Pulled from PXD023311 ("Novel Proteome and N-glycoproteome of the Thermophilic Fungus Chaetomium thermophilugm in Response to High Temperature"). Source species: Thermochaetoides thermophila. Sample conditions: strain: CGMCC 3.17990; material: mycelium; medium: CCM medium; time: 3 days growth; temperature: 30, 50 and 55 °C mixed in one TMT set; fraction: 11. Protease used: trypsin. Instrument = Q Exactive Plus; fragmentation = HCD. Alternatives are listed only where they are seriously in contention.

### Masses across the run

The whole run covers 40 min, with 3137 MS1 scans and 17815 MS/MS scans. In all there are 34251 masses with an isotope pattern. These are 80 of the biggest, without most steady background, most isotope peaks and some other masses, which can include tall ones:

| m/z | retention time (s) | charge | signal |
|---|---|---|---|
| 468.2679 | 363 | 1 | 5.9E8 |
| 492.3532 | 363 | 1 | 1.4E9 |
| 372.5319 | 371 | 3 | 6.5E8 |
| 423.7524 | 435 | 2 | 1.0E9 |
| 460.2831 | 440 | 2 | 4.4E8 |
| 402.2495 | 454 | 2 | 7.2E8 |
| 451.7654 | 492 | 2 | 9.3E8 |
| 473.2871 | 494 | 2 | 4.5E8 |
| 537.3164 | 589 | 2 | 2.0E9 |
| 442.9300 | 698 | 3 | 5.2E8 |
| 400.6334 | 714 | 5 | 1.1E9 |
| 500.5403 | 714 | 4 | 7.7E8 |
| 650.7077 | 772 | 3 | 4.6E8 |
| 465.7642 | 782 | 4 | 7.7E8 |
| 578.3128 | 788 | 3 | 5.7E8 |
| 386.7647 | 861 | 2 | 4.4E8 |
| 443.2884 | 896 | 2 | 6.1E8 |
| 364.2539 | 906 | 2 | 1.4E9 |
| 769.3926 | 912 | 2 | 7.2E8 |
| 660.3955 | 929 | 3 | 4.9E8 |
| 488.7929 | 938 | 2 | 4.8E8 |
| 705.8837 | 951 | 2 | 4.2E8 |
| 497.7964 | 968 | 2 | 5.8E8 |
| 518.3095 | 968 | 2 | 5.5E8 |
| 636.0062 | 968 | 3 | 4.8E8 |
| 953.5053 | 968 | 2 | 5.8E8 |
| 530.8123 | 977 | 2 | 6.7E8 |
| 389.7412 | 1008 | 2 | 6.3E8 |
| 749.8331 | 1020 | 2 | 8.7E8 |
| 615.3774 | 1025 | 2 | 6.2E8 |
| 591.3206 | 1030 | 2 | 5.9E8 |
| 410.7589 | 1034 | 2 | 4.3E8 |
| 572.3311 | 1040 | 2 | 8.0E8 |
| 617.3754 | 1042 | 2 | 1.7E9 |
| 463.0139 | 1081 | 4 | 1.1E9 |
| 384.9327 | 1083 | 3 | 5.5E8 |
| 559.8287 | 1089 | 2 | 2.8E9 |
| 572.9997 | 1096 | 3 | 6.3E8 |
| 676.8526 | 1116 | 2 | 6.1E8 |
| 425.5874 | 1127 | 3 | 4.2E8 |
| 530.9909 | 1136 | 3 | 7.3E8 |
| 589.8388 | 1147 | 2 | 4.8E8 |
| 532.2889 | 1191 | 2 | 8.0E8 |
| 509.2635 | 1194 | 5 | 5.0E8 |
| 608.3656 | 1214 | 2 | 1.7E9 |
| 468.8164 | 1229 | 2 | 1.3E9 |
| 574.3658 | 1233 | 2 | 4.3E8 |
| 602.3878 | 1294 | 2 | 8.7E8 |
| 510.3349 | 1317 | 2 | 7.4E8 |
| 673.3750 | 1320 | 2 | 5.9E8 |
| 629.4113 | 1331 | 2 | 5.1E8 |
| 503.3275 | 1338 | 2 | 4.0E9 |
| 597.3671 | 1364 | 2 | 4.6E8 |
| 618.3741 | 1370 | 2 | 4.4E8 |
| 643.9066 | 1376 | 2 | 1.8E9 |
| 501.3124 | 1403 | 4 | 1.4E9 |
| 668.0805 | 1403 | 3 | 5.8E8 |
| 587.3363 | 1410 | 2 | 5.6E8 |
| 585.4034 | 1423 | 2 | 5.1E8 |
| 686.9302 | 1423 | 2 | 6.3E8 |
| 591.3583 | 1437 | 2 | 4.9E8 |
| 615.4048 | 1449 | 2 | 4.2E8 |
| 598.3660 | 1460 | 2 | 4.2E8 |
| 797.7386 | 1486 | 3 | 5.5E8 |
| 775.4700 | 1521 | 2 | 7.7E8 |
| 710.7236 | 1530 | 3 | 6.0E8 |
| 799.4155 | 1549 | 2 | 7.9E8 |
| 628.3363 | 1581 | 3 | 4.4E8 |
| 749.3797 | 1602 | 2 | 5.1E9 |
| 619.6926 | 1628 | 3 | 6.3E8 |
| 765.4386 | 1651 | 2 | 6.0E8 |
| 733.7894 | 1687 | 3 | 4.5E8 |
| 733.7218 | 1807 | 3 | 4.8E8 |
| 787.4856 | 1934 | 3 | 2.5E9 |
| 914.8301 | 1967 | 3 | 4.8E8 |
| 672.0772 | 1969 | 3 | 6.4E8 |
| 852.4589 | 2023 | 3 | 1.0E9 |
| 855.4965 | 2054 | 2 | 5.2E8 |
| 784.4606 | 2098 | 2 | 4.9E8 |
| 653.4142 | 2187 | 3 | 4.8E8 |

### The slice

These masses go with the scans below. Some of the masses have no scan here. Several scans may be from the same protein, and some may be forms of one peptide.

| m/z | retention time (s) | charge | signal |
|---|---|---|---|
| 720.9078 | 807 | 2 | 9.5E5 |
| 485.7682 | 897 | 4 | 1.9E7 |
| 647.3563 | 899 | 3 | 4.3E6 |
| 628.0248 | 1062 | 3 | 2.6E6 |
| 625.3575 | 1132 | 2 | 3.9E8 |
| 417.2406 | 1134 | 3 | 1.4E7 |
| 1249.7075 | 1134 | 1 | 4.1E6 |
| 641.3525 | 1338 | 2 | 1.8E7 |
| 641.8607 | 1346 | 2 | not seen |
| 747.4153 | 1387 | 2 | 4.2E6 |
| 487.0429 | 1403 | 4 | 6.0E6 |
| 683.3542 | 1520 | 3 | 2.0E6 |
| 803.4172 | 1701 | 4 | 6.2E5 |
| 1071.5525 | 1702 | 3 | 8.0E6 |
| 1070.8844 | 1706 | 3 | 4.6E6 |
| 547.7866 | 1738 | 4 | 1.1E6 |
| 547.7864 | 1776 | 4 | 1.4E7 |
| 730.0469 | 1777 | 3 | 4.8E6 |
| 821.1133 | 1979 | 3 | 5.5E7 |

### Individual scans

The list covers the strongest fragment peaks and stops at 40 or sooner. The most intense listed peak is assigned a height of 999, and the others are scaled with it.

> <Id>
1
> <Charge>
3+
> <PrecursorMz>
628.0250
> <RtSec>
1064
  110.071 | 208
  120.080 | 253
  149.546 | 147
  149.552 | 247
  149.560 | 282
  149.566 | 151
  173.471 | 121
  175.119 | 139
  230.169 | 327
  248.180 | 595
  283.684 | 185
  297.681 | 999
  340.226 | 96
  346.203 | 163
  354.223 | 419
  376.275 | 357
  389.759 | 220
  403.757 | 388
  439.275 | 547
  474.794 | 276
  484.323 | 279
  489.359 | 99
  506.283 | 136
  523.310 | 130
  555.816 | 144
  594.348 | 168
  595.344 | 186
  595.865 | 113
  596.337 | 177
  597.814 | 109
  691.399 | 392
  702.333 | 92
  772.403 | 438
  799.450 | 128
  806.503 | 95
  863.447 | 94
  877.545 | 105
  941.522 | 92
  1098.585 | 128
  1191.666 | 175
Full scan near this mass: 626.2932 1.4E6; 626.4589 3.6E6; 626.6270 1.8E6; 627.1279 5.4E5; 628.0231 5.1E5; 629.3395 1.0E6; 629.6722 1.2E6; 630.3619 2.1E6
Shortlist:
#1 [TMT6plex]-GLH[Carbamidomethyl]LVAAAGDPAM[Oxidation]K[TMT6plex] 70%
#2 none of these 30%
Source protein: homogentisate 1,2-dioxygenase (CTHT_0044520, G0S946, Chaetomium thermophilum), if the peptide is right
Peak identities:
m/z 110.071: H immonium
m/z 230.169: cleaved tag
m/z 297.681: b(3)++
m/z 346.203: y(4)++
m/z 354.223: b(4)++
m/z 376.275: y(1)+
m/z 403.757: b(5)++
m/z 439.275: b(6)++
m/z 474.794: b(7)++
m/z 506.283: y(2)-NH3+
m/z 523.310: y(2)+
m/z 596.337: b(10)++
m/z 691.399: y(4)+
m/z 799.450: y(6)-CH4SO+
m/z 806.503: b(5)+
m/z 863.447: y(6)+
m/z 877.545: b(6)+
m/z 941.522: y(8)-CH4SO+
m/z 1191.666: b(10)+

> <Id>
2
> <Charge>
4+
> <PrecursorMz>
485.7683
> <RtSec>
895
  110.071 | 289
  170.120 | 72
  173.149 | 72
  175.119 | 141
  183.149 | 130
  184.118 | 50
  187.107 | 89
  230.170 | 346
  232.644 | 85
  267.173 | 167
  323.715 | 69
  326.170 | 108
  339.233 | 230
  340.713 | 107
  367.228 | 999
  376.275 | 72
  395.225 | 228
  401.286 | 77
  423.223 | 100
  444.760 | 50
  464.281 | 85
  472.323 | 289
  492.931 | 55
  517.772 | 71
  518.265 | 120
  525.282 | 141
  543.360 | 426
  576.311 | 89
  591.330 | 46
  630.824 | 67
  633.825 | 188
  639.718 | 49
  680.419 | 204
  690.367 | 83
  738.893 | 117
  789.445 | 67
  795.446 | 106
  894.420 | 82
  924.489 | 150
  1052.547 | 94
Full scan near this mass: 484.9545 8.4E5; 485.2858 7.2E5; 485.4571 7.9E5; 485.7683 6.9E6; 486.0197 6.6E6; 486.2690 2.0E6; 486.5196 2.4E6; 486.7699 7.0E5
Shortlist:
#1 [TMT6plex]-HPPIDVQEDHAALIR 99%
Source protein: Beta-glucosidase cel3A (CTHT_0046670, G0S9P9, Chaetomium thermophilum)
Peak identities:
m/z 110.071: H immonium
m/z 175.119: y(1)+
m/z 184.118: b(1)++
m/z 230.170: cleaved tag
m/z 232.644: b(2)++
m/z 326.170: int PID
m/z 339.233: a(1)+
m/z 340.713: y(6)++
m/z 367.228: b(1)+
m/z 395.225: b(5)++
m/z 401.286: y(3)+
m/z 423.223: int PPID
m/z 444.760: b(6)++
m/z 464.281: b(2)+
m/z 472.323: y(4)+
m/z 492.931: y(13)+++
m/z 517.772: y(9)-H2O++
m/z 518.265: y(9)-NH3++
m/z 525.282: y(14)+++
m/z 543.360: y(5)+
m/z 576.311: y(10)++
m/z 630.824: b(9)++
m/z 633.825: y(11)++
m/z 680.419: y(6)+
m/z 690.367: y(12)++
m/z 738.893: y(13)++
m/z 789.445: b(5)+
m/z 795.446: y(7)+
m/z 924.489: y(8)+
m/z 1052.547: y(9)+

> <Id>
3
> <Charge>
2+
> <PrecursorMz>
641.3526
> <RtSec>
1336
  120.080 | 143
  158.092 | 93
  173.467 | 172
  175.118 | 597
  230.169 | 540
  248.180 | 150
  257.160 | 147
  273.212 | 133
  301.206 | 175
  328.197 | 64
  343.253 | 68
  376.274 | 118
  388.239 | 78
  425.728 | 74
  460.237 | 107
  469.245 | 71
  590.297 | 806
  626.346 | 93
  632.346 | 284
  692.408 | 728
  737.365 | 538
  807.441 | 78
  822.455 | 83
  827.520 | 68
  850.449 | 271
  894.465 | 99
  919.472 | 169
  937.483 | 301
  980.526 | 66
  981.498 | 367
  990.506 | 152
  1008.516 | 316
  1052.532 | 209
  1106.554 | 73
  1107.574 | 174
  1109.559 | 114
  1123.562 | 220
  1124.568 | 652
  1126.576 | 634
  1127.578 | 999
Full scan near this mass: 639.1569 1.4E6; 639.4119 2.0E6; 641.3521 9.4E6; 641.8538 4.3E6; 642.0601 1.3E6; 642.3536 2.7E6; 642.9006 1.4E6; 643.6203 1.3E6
Shortlist:
#1 [TMT6plex]-ASSDFLSAVR 99%
Source protein: Putative peroxisomal membrane protein (CTHT_0007200, G0RYM3, Chaetomium thermophilum)
Peak identities:
m/z 120.080: F immonium
m/z 158.092: y(1)-NH3+
m/z 175.118: y(1)+
m/z 230.169: cleaved tag
m/z 257.160: y(2)-NH3+
m/z 273.212: a(1)+
m/z 301.206: b(1)+
m/z 328.197: y(3)-NH3+
m/z 388.239: b(2)+
m/z 590.297: b(4)+
m/z 632.346: precursor-H2O++
m/z 692.408: y(6)+
m/z 737.365: b(5)+
m/z 807.441: y(7)+
m/z 822.455: a(6)+
m/z 850.449: b(6)+
m/z 894.465: y(8)+
m/z 919.472: b(7)-H2O+
m/z 937.483: b(7)+
m/z 980.526: a(8)+
m/z 981.498: y(9)+
m/z 990.506: b(8)-H2O+
m/z 1008.516: b(8)+

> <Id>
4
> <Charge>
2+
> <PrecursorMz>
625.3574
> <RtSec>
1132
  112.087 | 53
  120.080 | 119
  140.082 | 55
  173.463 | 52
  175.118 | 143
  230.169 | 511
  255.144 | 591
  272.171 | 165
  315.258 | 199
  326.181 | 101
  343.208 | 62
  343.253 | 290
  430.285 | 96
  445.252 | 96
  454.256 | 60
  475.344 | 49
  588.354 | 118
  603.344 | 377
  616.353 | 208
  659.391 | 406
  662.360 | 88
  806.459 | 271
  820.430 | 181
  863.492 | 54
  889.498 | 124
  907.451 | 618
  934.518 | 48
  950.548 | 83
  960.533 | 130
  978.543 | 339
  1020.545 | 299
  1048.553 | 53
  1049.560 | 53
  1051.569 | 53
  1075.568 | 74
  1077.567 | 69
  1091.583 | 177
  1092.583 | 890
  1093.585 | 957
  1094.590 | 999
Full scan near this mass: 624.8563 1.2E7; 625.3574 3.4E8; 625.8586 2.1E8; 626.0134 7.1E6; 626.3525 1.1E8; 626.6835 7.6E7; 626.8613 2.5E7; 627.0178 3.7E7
Shortlist:
#1 [TMT6plex]-LSGTAFTAPR 99%
Source protein: homogentisate 1,2-dioxygenase (CTHT_0044520, G0S946, Chaetomium thermophilum)
Peak identities:
m/z 112.087: R-NH3 immonium
m/z 120.080: F immonium
m/z 175.118: y(1)+
m/z 230.169: cleaved tag
m/z 255.144: y(2)-NH3+
m/z 272.171: y(2)+
m/z 315.258: a(1)+
m/z 326.181: y(3)-NH3+
m/z 343.208: y(3)+
m/z 343.253: b(1)+
m/z 430.285: b(2)+
m/z 588.354: b(4)+
m/z 616.353: precursor-H2O++
m/z 659.391: b(5)+
m/z 662.360: y(6)+
m/z 806.459: b(6)+
m/z 820.430: y(8)+
m/z 889.498: b(7)-H2O+
m/z 950.548: a(8)+
m/z 960.533: b(8)-H2O+
m/z 978.543: b(8)+

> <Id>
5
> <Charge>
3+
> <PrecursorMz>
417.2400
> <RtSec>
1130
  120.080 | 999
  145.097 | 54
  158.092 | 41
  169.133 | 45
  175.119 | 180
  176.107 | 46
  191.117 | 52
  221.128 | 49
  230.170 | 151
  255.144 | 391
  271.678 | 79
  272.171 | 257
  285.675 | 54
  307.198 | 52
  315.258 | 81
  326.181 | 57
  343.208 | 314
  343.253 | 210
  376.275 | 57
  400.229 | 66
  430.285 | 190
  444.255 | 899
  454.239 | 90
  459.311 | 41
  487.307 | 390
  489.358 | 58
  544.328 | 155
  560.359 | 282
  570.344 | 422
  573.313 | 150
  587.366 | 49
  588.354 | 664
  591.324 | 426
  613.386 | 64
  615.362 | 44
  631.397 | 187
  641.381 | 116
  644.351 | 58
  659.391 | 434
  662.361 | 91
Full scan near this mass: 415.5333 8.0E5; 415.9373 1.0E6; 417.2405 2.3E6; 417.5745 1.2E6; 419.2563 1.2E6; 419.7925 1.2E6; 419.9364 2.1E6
Same neutral mass as scan 4, in a different charge state and at about the same time. Shared peaks include scan 4's b(1)+, b(2)+, b(4)+, b(5)+, y(1)+, y(2)+, y(3)+ and y(6)+.
Shortlist:
#1 [TMT6plex]-LSGTAFTAPR 99%
Source protein: homogentisate 1,2-dioxygenase (CTHT_0044520, G0S946, Chaetomium thermophilum)
Peak identities:
m/z 120.080: F immonium
m/z 158.092: y(1)-NH3+
m/z 175.119: y(1)+
m/z 230.170: cleaved tag
m/z 255.144: y(2)-NH3+
m/z 272.171: y(2)+
m/z 315.258: a(1)+
m/z 326.181: y(3)-NH3+
m/z 343.208: y(3)+
m/z 343.253: b(1)+
m/z 430.285: b(2)+
m/z 444.255: y(4)+
m/z 454.239: y(9)++
m/z 459.311: a(3)+
m/z 487.307: b(3)+
m/z 560.359: a(4)+
m/z 570.344: b(4)-H2O+
m/z 573.313: y(5)-H2O+
m/z 588.354: b(4)+
m/z 591.324: y(5)+
m/z 631.397: a(5)+
m/z 641.381: b(5)-H2O+
m/z 644.351: y(6)-H2O+
m/z 659.391: b(5)+
m/z 662.361: y(6)+

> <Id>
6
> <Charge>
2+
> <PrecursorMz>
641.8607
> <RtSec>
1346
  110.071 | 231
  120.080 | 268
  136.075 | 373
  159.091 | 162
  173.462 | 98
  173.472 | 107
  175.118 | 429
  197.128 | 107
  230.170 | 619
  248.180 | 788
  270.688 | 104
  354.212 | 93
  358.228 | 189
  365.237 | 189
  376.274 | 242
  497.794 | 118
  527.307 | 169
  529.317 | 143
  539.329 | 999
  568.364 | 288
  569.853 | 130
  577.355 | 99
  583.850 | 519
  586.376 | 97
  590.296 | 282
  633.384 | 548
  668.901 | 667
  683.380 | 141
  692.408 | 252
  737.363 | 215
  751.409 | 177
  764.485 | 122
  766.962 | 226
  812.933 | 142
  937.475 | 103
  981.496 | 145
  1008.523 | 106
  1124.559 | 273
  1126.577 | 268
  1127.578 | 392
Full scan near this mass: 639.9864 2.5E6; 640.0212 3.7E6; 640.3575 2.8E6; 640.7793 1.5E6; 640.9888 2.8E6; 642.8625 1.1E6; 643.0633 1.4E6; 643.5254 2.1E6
Shortlist:
#1 [TMT6plex]-ASSDFLSAVR as its M+1 isotope 90%
Source protein: Putative peroxisomal membrane protein (CTHT_0007200, G0RYM3, Chaetomium thermophilum)
Peak identities:
m/z 120.080: F immonium
m/z 175.118: y(1)+
m/z 230.170: cleaved tag
m/z 590.296: b(4)+
m/z 692.408: y(6)+
m/z 737.363: b(5)+
m/z 937.475: b(7)+
m/z 981.496: y(9)+
m/z 1008.523: b(8)+

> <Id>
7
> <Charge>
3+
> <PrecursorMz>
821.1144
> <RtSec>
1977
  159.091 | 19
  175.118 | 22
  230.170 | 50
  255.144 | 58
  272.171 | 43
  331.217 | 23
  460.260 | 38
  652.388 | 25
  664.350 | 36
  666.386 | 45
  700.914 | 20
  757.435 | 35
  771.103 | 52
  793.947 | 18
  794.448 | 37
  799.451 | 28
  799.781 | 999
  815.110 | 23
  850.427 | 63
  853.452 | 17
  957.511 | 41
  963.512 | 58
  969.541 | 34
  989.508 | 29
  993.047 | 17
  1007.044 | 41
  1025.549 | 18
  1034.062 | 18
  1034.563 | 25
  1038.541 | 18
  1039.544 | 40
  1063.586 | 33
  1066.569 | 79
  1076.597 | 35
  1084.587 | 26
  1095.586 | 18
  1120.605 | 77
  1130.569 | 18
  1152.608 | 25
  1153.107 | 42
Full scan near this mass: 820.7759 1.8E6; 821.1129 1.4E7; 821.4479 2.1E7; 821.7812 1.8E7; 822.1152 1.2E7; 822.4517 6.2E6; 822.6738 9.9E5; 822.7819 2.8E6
Shortlist:
#1 [TMT6plex]-TEFGWLLVRPM[Oxidation]EIC[Carbamidomethyl]VIPR 99%
Source protein: homogentisate 1,2-dioxygenase (CTHT_0044520, G0S946, Chaetomium thermophilum)
Peak identities:
m/z 159.091: W immonium
m/z 175.118: y(1)+
m/z 230.170: cleaved tag
m/z 255.144: y(2)-NH3+
m/z 272.171: y(2)+
m/z 331.217: b(1)+
m/z 460.260: b(2)+
m/z 664.350: b(4)+
m/z 666.386: b(9)++
m/z 757.435: y(6)+
m/z 799.781: precursor-CH4SO+++
m/z 815.110: precursor-H2O+++
m/z 850.427: b(5)+
m/z 963.512: b(6)+
m/z 989.508: b(14)++
m/z 1066.569: y(9)-CH4SO+
m/z 1076.597: b(7)+
m/z 1095.586: b(16)++
m/z 1130.569: y(9)+

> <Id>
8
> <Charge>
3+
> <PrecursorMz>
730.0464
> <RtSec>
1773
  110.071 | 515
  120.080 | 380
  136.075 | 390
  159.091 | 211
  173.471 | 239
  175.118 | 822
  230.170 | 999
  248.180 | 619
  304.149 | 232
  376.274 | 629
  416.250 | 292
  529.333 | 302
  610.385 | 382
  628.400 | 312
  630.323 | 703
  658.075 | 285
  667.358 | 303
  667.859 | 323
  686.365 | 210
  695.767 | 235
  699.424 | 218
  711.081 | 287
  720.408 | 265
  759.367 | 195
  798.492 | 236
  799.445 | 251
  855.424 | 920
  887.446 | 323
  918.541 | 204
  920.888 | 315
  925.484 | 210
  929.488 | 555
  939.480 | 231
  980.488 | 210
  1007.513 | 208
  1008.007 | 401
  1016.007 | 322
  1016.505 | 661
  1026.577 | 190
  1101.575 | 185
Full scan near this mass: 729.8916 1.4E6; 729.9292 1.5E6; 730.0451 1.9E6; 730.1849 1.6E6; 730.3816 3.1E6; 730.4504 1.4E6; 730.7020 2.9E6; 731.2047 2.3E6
Shortlist:
#1 [TMT6plex]-WLVGEDTFRPPWYHR 90%
Source protein: homogentisate 1,2-dioxygenase (CTHT_0044520, G0S946, Chaetomium thermophilum)
Peak identities:
m/z 110.071: H immonium
m/z 120.080: F immonium
m/z 136.075: Y immonium
m/z 159.091: W immonium
m/z 175.118: y(1)+
m/z 230.170: cleaved tag
m/z 416.250: b(1)+
m/z 529.333: b(2)+
m/z 610.385: b(3)-H2O+
m/z 628.400: b(3)+
m/z 630.323: y(9)++
m/z 667.358: b(9)++
m/z 667.859: b(9)++ M+1
m/z 855.424: y(6)+
m/z 929.488: b(6)+
m/z 1007.513: b(14)++
m/z 1008.007: b(14)++ M+1

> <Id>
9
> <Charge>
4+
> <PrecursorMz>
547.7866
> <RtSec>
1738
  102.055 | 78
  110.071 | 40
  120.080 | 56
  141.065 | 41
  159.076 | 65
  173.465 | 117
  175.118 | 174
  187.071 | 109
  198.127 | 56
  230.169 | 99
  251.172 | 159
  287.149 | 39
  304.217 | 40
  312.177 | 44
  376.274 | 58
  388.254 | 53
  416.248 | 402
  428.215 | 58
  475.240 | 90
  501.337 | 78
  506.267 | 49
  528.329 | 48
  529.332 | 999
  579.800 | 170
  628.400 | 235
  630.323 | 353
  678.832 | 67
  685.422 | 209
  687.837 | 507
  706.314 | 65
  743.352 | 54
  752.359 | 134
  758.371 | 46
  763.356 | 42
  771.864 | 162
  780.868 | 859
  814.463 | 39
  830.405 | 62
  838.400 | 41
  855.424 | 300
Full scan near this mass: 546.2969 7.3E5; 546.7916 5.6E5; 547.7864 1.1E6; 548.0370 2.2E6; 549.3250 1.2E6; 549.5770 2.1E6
The same neutral mass as scan 8, at another charge. Shared peaks include scan 8's b(1)+, b(2)+, b(3)+, y(1)+, y(6)+ and y(9)++.
Shortlist:
#1 [TMT6plex]-WLVGEDTFRPPWYHR 99%
Source protein: homogentisate 1,2-dioxygenase (CTHT_0044520, G0S946, Chaetomium thermophilum)
Peak identities:
m/z 102.055: E immonium
m/z 110.071: H immonium
m/z 120.080: F immonium
m/z 159.076: int GE-CO
m/z 175.118: y(1)+
m/z 187.071: int GE
m/z 230.169: cleaved tag
m/z 312.177: y(2)+
m/z 388.254: a(1)+
m/z 416.248: b(1)+
m/z 428.215: y(6)++
m/z 475.240: y(3)+
m/z 501.337: a(2)+
m/z 506.267: y(7)++
m/z 529.332: b(2)+
m/z 579.800: y(8)++
m/z 628.400: b(3)+
m/z 630.323: y(9)++
m/z 678.832: y(10)-H2O++
m/z 685.422: b(4)+
m/z 687.837: y(10)++
m/z 743.352: y(11)-H2O++
m/z 752.359: y(11)++
m/z 758.371: y(5)+
m/z 771.864: y(12)-H2O++
m/z 780.868: y(12)++
m/z 814.463: b(5)+
m/z 830.405: y(13)++
m/z 838.400: y(6)-NH3+
m/z 855.424: y(6)+

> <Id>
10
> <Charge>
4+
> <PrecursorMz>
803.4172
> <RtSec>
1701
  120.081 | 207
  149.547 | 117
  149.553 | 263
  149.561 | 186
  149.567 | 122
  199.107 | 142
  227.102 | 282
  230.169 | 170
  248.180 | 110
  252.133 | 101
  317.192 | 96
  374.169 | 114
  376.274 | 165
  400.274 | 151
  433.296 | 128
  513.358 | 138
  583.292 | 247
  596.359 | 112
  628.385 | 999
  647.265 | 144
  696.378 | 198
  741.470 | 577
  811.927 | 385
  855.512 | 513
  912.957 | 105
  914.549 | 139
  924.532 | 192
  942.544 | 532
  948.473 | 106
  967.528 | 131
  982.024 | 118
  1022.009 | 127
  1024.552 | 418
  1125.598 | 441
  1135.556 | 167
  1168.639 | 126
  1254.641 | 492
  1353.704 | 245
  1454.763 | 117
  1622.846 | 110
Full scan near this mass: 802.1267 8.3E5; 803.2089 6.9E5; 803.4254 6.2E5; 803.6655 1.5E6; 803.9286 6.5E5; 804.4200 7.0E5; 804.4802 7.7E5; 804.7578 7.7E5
Shortlist:
#1 [TMT6plex]-AVLDINSPEFASDPATVETGGTLLHEAAR 99%
Source protein: Putative oxysterol-binding protein (CTHT_0014900, G0S1U9, Chaetomium thermophilum)
Peak identities:
m/z 120.081: F immonium
m/z 199.107: int PE-CO
m/z 227.102: int PE
m/z 230.169: cleaved tag
m/z 317.192: y(3)+
m/z 374.169: int PEF
m/z 400.274: b(2)+
m/z 513.358: b(3)+
m/z 583.292: y(5)+
m/z 628.385: b(4)+
m/z 647.265: int PEFASD
m/z 696.378: y(6)+
m/z 741.470: b(5)+
m/z 811.927: y(16)++
m/z 855.512: b(6)+
m/z 912.957: y(18)++
m/z 914.549: a(7)+
m/z 924.532: b(7)-H2O+
m/z 942.544: b(7)+
m/z 948.473: y(19)++
m/z 967.528: y(9)+
m/z 1022.009: y(20)++
m/z 1024.552: y(10)+
m/z 1125.598: y(11)+
m/z 1168.639: b(9)+
m/z 1254.641: y(12)+
m/z 1353.704: y(13)+
m/z 1454.763: y(14)+
m/z 1622.846: y(16)+

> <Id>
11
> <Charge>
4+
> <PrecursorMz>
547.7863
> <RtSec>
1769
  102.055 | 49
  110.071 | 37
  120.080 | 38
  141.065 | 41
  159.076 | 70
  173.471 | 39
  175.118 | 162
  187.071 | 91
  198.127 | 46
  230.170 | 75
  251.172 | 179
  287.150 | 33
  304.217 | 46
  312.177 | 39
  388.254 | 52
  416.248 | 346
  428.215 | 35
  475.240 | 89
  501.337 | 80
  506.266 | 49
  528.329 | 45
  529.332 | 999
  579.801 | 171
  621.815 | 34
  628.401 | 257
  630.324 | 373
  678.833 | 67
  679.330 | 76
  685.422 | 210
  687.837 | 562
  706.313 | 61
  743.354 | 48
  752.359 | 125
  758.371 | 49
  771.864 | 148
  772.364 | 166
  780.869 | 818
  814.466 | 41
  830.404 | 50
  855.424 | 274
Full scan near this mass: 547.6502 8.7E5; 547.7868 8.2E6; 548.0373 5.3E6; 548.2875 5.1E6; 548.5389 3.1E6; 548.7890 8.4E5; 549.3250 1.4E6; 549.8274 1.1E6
The same precursor as scan 9. The peaks in common include scan 9's y(6)++, y(7)++, y(8)++, y(9)++, y(10)++, y(11)++, y(12)++ and y(13)++.
Shortlist:
#1 [TMT6plex]-WLVGEDTFRPPWYHR 99%
Source protein: homogentisate 1,2-dioxygenase (CTHT_0044520, G0S946, Chaetomium thermophilum)
Peak identities:
m/z 102.055: E immonium
m/z 110.071: H immonium
m/z 120.080: F immonium
m/z 159.076: int GE-CO
m/z 175.118: y(1)+
m/z 187.071: int GE
m/z 230.170: cleaved tag
m/z 312.177: y(2)+
m/z 388.254: a(1)+
m/z 416.248: b(1)+
m/z 428.215: y(6)++
m/z 475.240: y(3)+
m/z 501.337: a(2)+
m/z 506.266: y(7)++
m/z 529.332: b(2)+
m/z 579.801: y(8)++
m/z 621.815: y(9)-NH3++
m/z 628.401: b(3)+
m/z 630.324: y(9)++
m/z 678.833: y(10)-H2O++
m/z 679.330: y(10)-NH3++
m/z 685.422: b(4)+
m/z 687.837: y(10)++
m/z 743.354: y(11)-H2O++
m/z 752.359: y(11)++
m/z 758.371: y(5)+
m/z 771.864: y(12)-H2O++
m/z 772.364: y(12)-H2O++ M+1
m/z 780.869: y(12)++
m/z 814.466: b(5)+
m/z 830.404: y(13)++
m/z 855.424: y(6)+

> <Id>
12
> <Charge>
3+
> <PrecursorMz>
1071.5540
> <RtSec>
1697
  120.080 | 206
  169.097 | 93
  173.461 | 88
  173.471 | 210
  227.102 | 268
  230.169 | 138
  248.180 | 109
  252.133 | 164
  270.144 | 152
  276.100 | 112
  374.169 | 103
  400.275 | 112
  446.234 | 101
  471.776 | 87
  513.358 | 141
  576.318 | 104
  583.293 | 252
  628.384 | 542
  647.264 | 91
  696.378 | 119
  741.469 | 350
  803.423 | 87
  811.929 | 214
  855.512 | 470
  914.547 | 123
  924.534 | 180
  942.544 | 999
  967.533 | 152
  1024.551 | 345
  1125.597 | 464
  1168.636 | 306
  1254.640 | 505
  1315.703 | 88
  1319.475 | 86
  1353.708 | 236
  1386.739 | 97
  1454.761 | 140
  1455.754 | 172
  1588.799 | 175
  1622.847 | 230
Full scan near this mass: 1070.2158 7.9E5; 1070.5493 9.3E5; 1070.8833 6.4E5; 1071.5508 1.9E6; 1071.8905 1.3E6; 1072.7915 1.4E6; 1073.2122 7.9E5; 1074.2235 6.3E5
Shortlist:
#1 [TMT6plex]-AVLDINSPEFASDPATVETGGTLLHEAAR as its M+2 isotope 99%
Source protein: Putative oxysterol-binding protein (CTHT_0014900, G0S1U9, Chaetomium thermophilum)
Peak identities:
m/z 120.080: F immonium
m/z 169.097: int PA
m/z 227.102: int PE
m/z 230.169: cleaved tag
m/z 252.133: int PAT-H2O
m/z 270.144: int PAT
m/z 374.169: int PEF
m/z 400.275: b(2)+
m/z 446.234: y(4)+
m/z 513.358: b(3)+
m/z 583.293: y(5)+
m/z 628.384: b(4)+
m/z 647.264: int PEFASD
m/z 696.378: y(6)+
m/z 741.469: b(5)+
m/z 811.929: y(16)++
m/z 855.512: b(6)+
m/z 914.547: a(7)+
m/z 924.534: b(7)-H2O+
m/z 942.544: b(7)+
m/z 967.533: y(9)+
m/z 1024.551: y(10)+
m/z 1125.597: y(11)+
m/z 1168.636: b(9)+
m/z 1254.640: y(12)+
m/z 1315.703: b(10)+
m/z 1353.708: y(13)+
m/z 1386.739: b(11)+
m/z 1454.761: y(14)+
m/z 1455.754: y(14)+ M+1
m/z 1588.799: b(13)+
m/z 1622.847: y(16)+

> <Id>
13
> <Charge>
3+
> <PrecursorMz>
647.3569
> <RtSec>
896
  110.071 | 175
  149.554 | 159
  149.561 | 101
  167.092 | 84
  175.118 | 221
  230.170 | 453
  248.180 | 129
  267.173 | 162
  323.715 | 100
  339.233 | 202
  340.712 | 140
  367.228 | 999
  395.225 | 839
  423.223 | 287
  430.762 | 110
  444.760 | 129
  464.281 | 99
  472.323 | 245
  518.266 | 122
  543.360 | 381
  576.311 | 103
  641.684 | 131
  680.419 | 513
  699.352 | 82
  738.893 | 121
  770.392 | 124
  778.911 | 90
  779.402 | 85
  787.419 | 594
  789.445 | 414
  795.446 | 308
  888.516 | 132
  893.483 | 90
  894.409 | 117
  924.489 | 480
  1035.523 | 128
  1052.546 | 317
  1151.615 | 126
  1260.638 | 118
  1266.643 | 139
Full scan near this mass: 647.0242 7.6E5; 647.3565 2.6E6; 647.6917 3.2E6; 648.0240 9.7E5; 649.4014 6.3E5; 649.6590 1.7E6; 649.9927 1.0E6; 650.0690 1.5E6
The same neutral mass as scan 2, at another charge and at about the same time. Recurring here: scan 2's y(5)+, y(6)+, y(6)++, y(7)+, y(8)+, y(9)+, y(10)++ and y(13)++.
Shortlist:
#1 [TMT6plex]-HPPIDVQEDHAALIR 99%
Source protein: Beta-glucosidase cel3A (CTHT_0046670, G0S9P9, Chaetomium thermophilum)
Peak identities:
m/z 110.071: H immonium
m/z 175.118: y(1)+
m/z 230.170: cleaved tag
m/z 339.233: a(1)+
m/z 340.712: y(6)++
m/z 367.228: b(1)+
m/z 395.225: b(5)++
m/z 423.223: int PPID
m/z 444.760: b(6)++
m/z 464.281: b(2)+
m/z 472.323: y(4)+
m/z 518.266: y(9)-NH3++
m/z 543.360: y(5)+
m/z 576.311: y(10)++
m/z 641.684: precursor-NH3+++
m/z 680.419: y(6)+
m/z 699.352: b(10)++
m/z 738.893: y(13)++
m/z 770.392: b(12)++
m/z 778.911: y(14)-NH3++
m/z 787.419: y(14)++
m/z 789.445: b(5)+
m/z 795.446: y(7)+
m/z 888.516: b(6)+
m/z 924.489: y(8)+
m/z 1035.523: y(9)-NH3+
m/z 1052.546: y(9)+
m/z 1151.615: y(10)+
m/z 1260.638: b(9)+
m/z 1266.643: y(11)+

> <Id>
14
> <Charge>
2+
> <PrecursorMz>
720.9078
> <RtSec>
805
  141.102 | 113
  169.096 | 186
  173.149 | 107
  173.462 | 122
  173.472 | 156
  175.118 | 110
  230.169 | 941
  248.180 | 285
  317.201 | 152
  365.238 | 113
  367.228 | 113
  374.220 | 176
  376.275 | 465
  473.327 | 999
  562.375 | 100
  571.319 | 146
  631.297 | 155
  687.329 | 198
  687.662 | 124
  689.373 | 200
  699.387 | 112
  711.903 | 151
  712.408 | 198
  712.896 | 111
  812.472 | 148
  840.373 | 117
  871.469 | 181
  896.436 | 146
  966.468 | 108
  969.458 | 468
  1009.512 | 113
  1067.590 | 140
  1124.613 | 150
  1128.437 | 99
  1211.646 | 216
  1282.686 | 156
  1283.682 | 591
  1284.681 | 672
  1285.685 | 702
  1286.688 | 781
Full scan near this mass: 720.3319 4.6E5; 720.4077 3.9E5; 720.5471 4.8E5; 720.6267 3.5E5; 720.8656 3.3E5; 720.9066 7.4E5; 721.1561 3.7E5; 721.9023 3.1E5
Shortlist:
#1 [TMT6plex]-SGPGTSYSVK[TMT6plex] 99%
Source protein: N-acetylmuramoyl-L-alanine amidase (CTHT_0004320, G0RZV3, Chaetomium thermophilum)
Peak identities:
m/z 230.169: cleaved tag
m/z 317.201: b(1)+
m/z 374.220: b(2)+
m/z 376.275: y(1)+
m/z 562.375: y(3)+
m/z 711.903: precursor-H2O++
m/z 712.408: precursor-H2O++ M+1
m/z 812.472: y(5)+
m/z 966.468: b(8)+
m/z 1067.590: y(8)+
m/z 1124.613: y(9)+

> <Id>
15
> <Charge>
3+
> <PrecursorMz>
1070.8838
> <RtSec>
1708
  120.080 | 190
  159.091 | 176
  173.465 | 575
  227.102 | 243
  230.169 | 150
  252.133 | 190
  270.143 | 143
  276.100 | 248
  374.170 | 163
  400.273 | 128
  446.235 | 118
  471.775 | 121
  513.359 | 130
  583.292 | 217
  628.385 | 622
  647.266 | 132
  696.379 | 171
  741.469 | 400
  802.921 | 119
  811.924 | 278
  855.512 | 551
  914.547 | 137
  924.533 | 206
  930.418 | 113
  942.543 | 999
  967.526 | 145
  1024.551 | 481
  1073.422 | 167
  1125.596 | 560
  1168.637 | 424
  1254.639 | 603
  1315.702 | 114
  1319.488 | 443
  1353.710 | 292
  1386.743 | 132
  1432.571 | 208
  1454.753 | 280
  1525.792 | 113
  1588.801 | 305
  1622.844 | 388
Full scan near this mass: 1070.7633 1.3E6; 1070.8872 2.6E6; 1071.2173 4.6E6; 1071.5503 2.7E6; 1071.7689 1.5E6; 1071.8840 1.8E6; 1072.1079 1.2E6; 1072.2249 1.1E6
The same neutral mass as scan 10, in a different charge state and at about the same time. The peaks in common include scan 10's y(9)+, y(10)+, y(11)+, y(12)+, y(13)+, y(14)+, y(16)+ and y(16)++.
Shortlist:
#1 [TMT6plex]-AVLDINSPEFASDPATVETGGTLLHEAAR 99%
Source protein: Putative oxysterol-binding protein (CTHT_0014900, G0S1U9, Chaetomium thermophilum)
Peak identities:
m/z 120.080: F immonium
m/z 227.102: int PE
m/z 230.169: cleaved tag
m/z 252.133: int PAT-H2O
m/z 270.143: int PAT
m/z 374.170: int PEF
m/z 400.273: b(2)+
m/z 446.235: y(4)+
m/z 513.359: b(3)+
m/z 583.292: y(5)+
m/z 628.385: b(4)+
m/z 647.266: int PEFASD
m/z 696.379: y(6)+
m/z 741.469: b(5)+
m/z 802.921: y(16)-H2O++
m/z 811.924: y(16)++
m/z 855.512: b(6)+
m/z 914.547: a(7)+
m/z 924.533: b(7)-H2O+
m/z 942.543: b(7)+
m/z 967.526: y(9)+
m/z 1024.551: y(10)+
m/z 1125.596: y(11)+
m/z 1168.637: b(9)+
m/z 1254.639: y(12)+
m/z 1315.702: b(10)+
m/z 1353.710: y(13)+
m/z 1386.743: b(11)+
m/z 1454.753: y(14)+
m/z 1525.792: y(15)+
m/z 1588.801: b(13)+
m/z 1622.844: y(16)+

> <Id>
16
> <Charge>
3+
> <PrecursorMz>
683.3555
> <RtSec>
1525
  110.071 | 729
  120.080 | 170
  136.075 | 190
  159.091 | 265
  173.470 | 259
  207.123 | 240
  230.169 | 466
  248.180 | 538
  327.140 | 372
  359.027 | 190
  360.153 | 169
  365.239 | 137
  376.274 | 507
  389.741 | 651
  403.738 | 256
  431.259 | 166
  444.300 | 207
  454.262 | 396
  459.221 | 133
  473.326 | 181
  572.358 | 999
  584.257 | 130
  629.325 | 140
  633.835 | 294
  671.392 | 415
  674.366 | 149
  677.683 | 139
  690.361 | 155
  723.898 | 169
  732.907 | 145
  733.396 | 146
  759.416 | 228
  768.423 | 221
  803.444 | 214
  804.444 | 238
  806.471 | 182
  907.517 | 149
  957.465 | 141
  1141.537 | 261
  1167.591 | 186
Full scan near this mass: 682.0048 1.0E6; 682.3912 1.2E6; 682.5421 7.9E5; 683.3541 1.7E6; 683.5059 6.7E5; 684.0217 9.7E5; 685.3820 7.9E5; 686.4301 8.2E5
Shortlist:
#1 [TMT6plex]-TLQPHTPFDVVAWHGN 99%
Source protein: homogentisate 1,2-dioxygenase (CTHT_0044520, G0S946, Chaetomium thermophilum)
Peak identities:
m/z 110.071: H immonium
m/z 120.080: F immonium
m/z 159.091: W immonium
m/z 230.169: cleaved tag
m/z 327.140: y(3)+
m/z 360.153: int PFD
m/z 403.738: b(5)++
m/z 444.300: b(2)+
m/z 454.262: b(6)++
m/z 459.221: int PFDV
m/z 572.358: b(3)+
m/z 584.257: y(5)+
m/z 629.325: int PFDVVA
m/z 633.835: b(9)++
m/z 674.366: b(10)-H2O++
m/z 677.683: precursor-NH3+++
m/z 723.898: b(11)-H2O++
m/z 732.907: b(11)++
m/z 759.416: b(12)-H2O++
m/z 768.423: b(12)++
m/z 806.471: b(5)+
m/z 907.517: b(6)+
m/z 1141.537: y(10)+

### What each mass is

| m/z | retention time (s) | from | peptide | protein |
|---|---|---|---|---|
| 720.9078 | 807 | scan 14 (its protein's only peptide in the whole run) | [TMT6plex]-SGPGTSYSVK[TMT6plex] | N-acetylmuramoyl-L-alanine amidase (G0RZV3) (rests on one peptide) |
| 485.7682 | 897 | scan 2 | [TMT6plex]-HPPIDVQEDHAALIR | Beta-glucosidase cel3A (G0S9P9) |
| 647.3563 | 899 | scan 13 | [TMT6plex]-HPPIDVQEDHAALIR | Beta-glucosidase cel3A (G0S9P9) |
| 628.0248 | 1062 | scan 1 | [TMT6plex]-GLH[Carbamidomethyl]LVAAAGDPAM[Oxidation]K[TMT6plex] (uncertain) | homogentisate 1,2-dioxygenase (G0S946), if the peptide is right |
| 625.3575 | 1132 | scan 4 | [TMT6plex]-LSGTAFTAPR | homogentisate 1,2-dioxygenase (G0S946) |
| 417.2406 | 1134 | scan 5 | [TMT6plex]-LSGTAFTAPR | homogentisate 1,2-dioxygenase (G0S946) |
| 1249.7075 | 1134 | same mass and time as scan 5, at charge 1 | [TMT6plex]-LSGTAFTAPR | homogentisate 1,2-dioxygenase (G0S946) |
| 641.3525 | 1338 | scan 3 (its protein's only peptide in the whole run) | [TMT6plex]-ASSDFLSAVR | Putative peroxisomal membrane protein (G0RYM3) (rests on one peptide) |
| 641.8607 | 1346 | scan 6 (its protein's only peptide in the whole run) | [TMT6plex]-ASSDFLSAVR as its M+1 isotope | Putative peroxisomal membrane protein (G0RYM3) (rests on one peptide) |
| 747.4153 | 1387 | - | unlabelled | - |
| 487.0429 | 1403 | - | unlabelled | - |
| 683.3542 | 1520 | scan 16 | [TMT6plex]-TLQPHTPFDVVAWHGN | homogentisate 1,2-dioxygenase (G0S946) |
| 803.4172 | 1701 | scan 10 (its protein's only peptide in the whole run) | [TMT6plex]-AVLDINSPEFASDPATVETGGTLLHEAAR | Putative oxysterol-binding protein (G0S1U9) (rests on one peptide) |
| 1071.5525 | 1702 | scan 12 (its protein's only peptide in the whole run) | [TMT6plex]-AVLDINSPEFASDPATVETGGTLLHEAAR as its M+2 isotope | Putative oxysterol-binding protein (G0S1U9) (rests on one peptide) |
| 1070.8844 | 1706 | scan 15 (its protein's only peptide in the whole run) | [TMT6plex]-AVLDINSPEFASDPATVETGGTLLHEAAR | Putative oxysterol-binding protein (G0S1U9) (rests on one peptide) |
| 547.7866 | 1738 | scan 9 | [TMT6plex]-WLVGEDTFRPPWYHR | homogentisate 1,2-dioxygenase (G0S946) |
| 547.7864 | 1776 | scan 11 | [TMT6plex]-WLVGEDTFRPPWYHR | homogentisate 1,2-dioxygenase (G0S946) |
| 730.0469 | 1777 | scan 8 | [TMT6plex]-WLVGEDTFRPPWYHR | homogentisate 1,2-dioxygenase (G0S946) |
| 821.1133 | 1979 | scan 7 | [TMT6plex]-TEFGWLLVRPM[Oxidation]EIC[Carbamidomethyl]VIPR | homogentisate 1,2-dioxygenase (G0S946) |

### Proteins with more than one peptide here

- Scans 4, 5, 7, 8, 9, 11 and 16: 4 peptides of homogentisate 1,2-dioxygenase (CTHT_0044520, G0S946, Chaetomium thermophilum). These scans cover residues 50-59, 178-195, 276-291 and 342-356 of its 471 residues. Scan 1 may belong here too.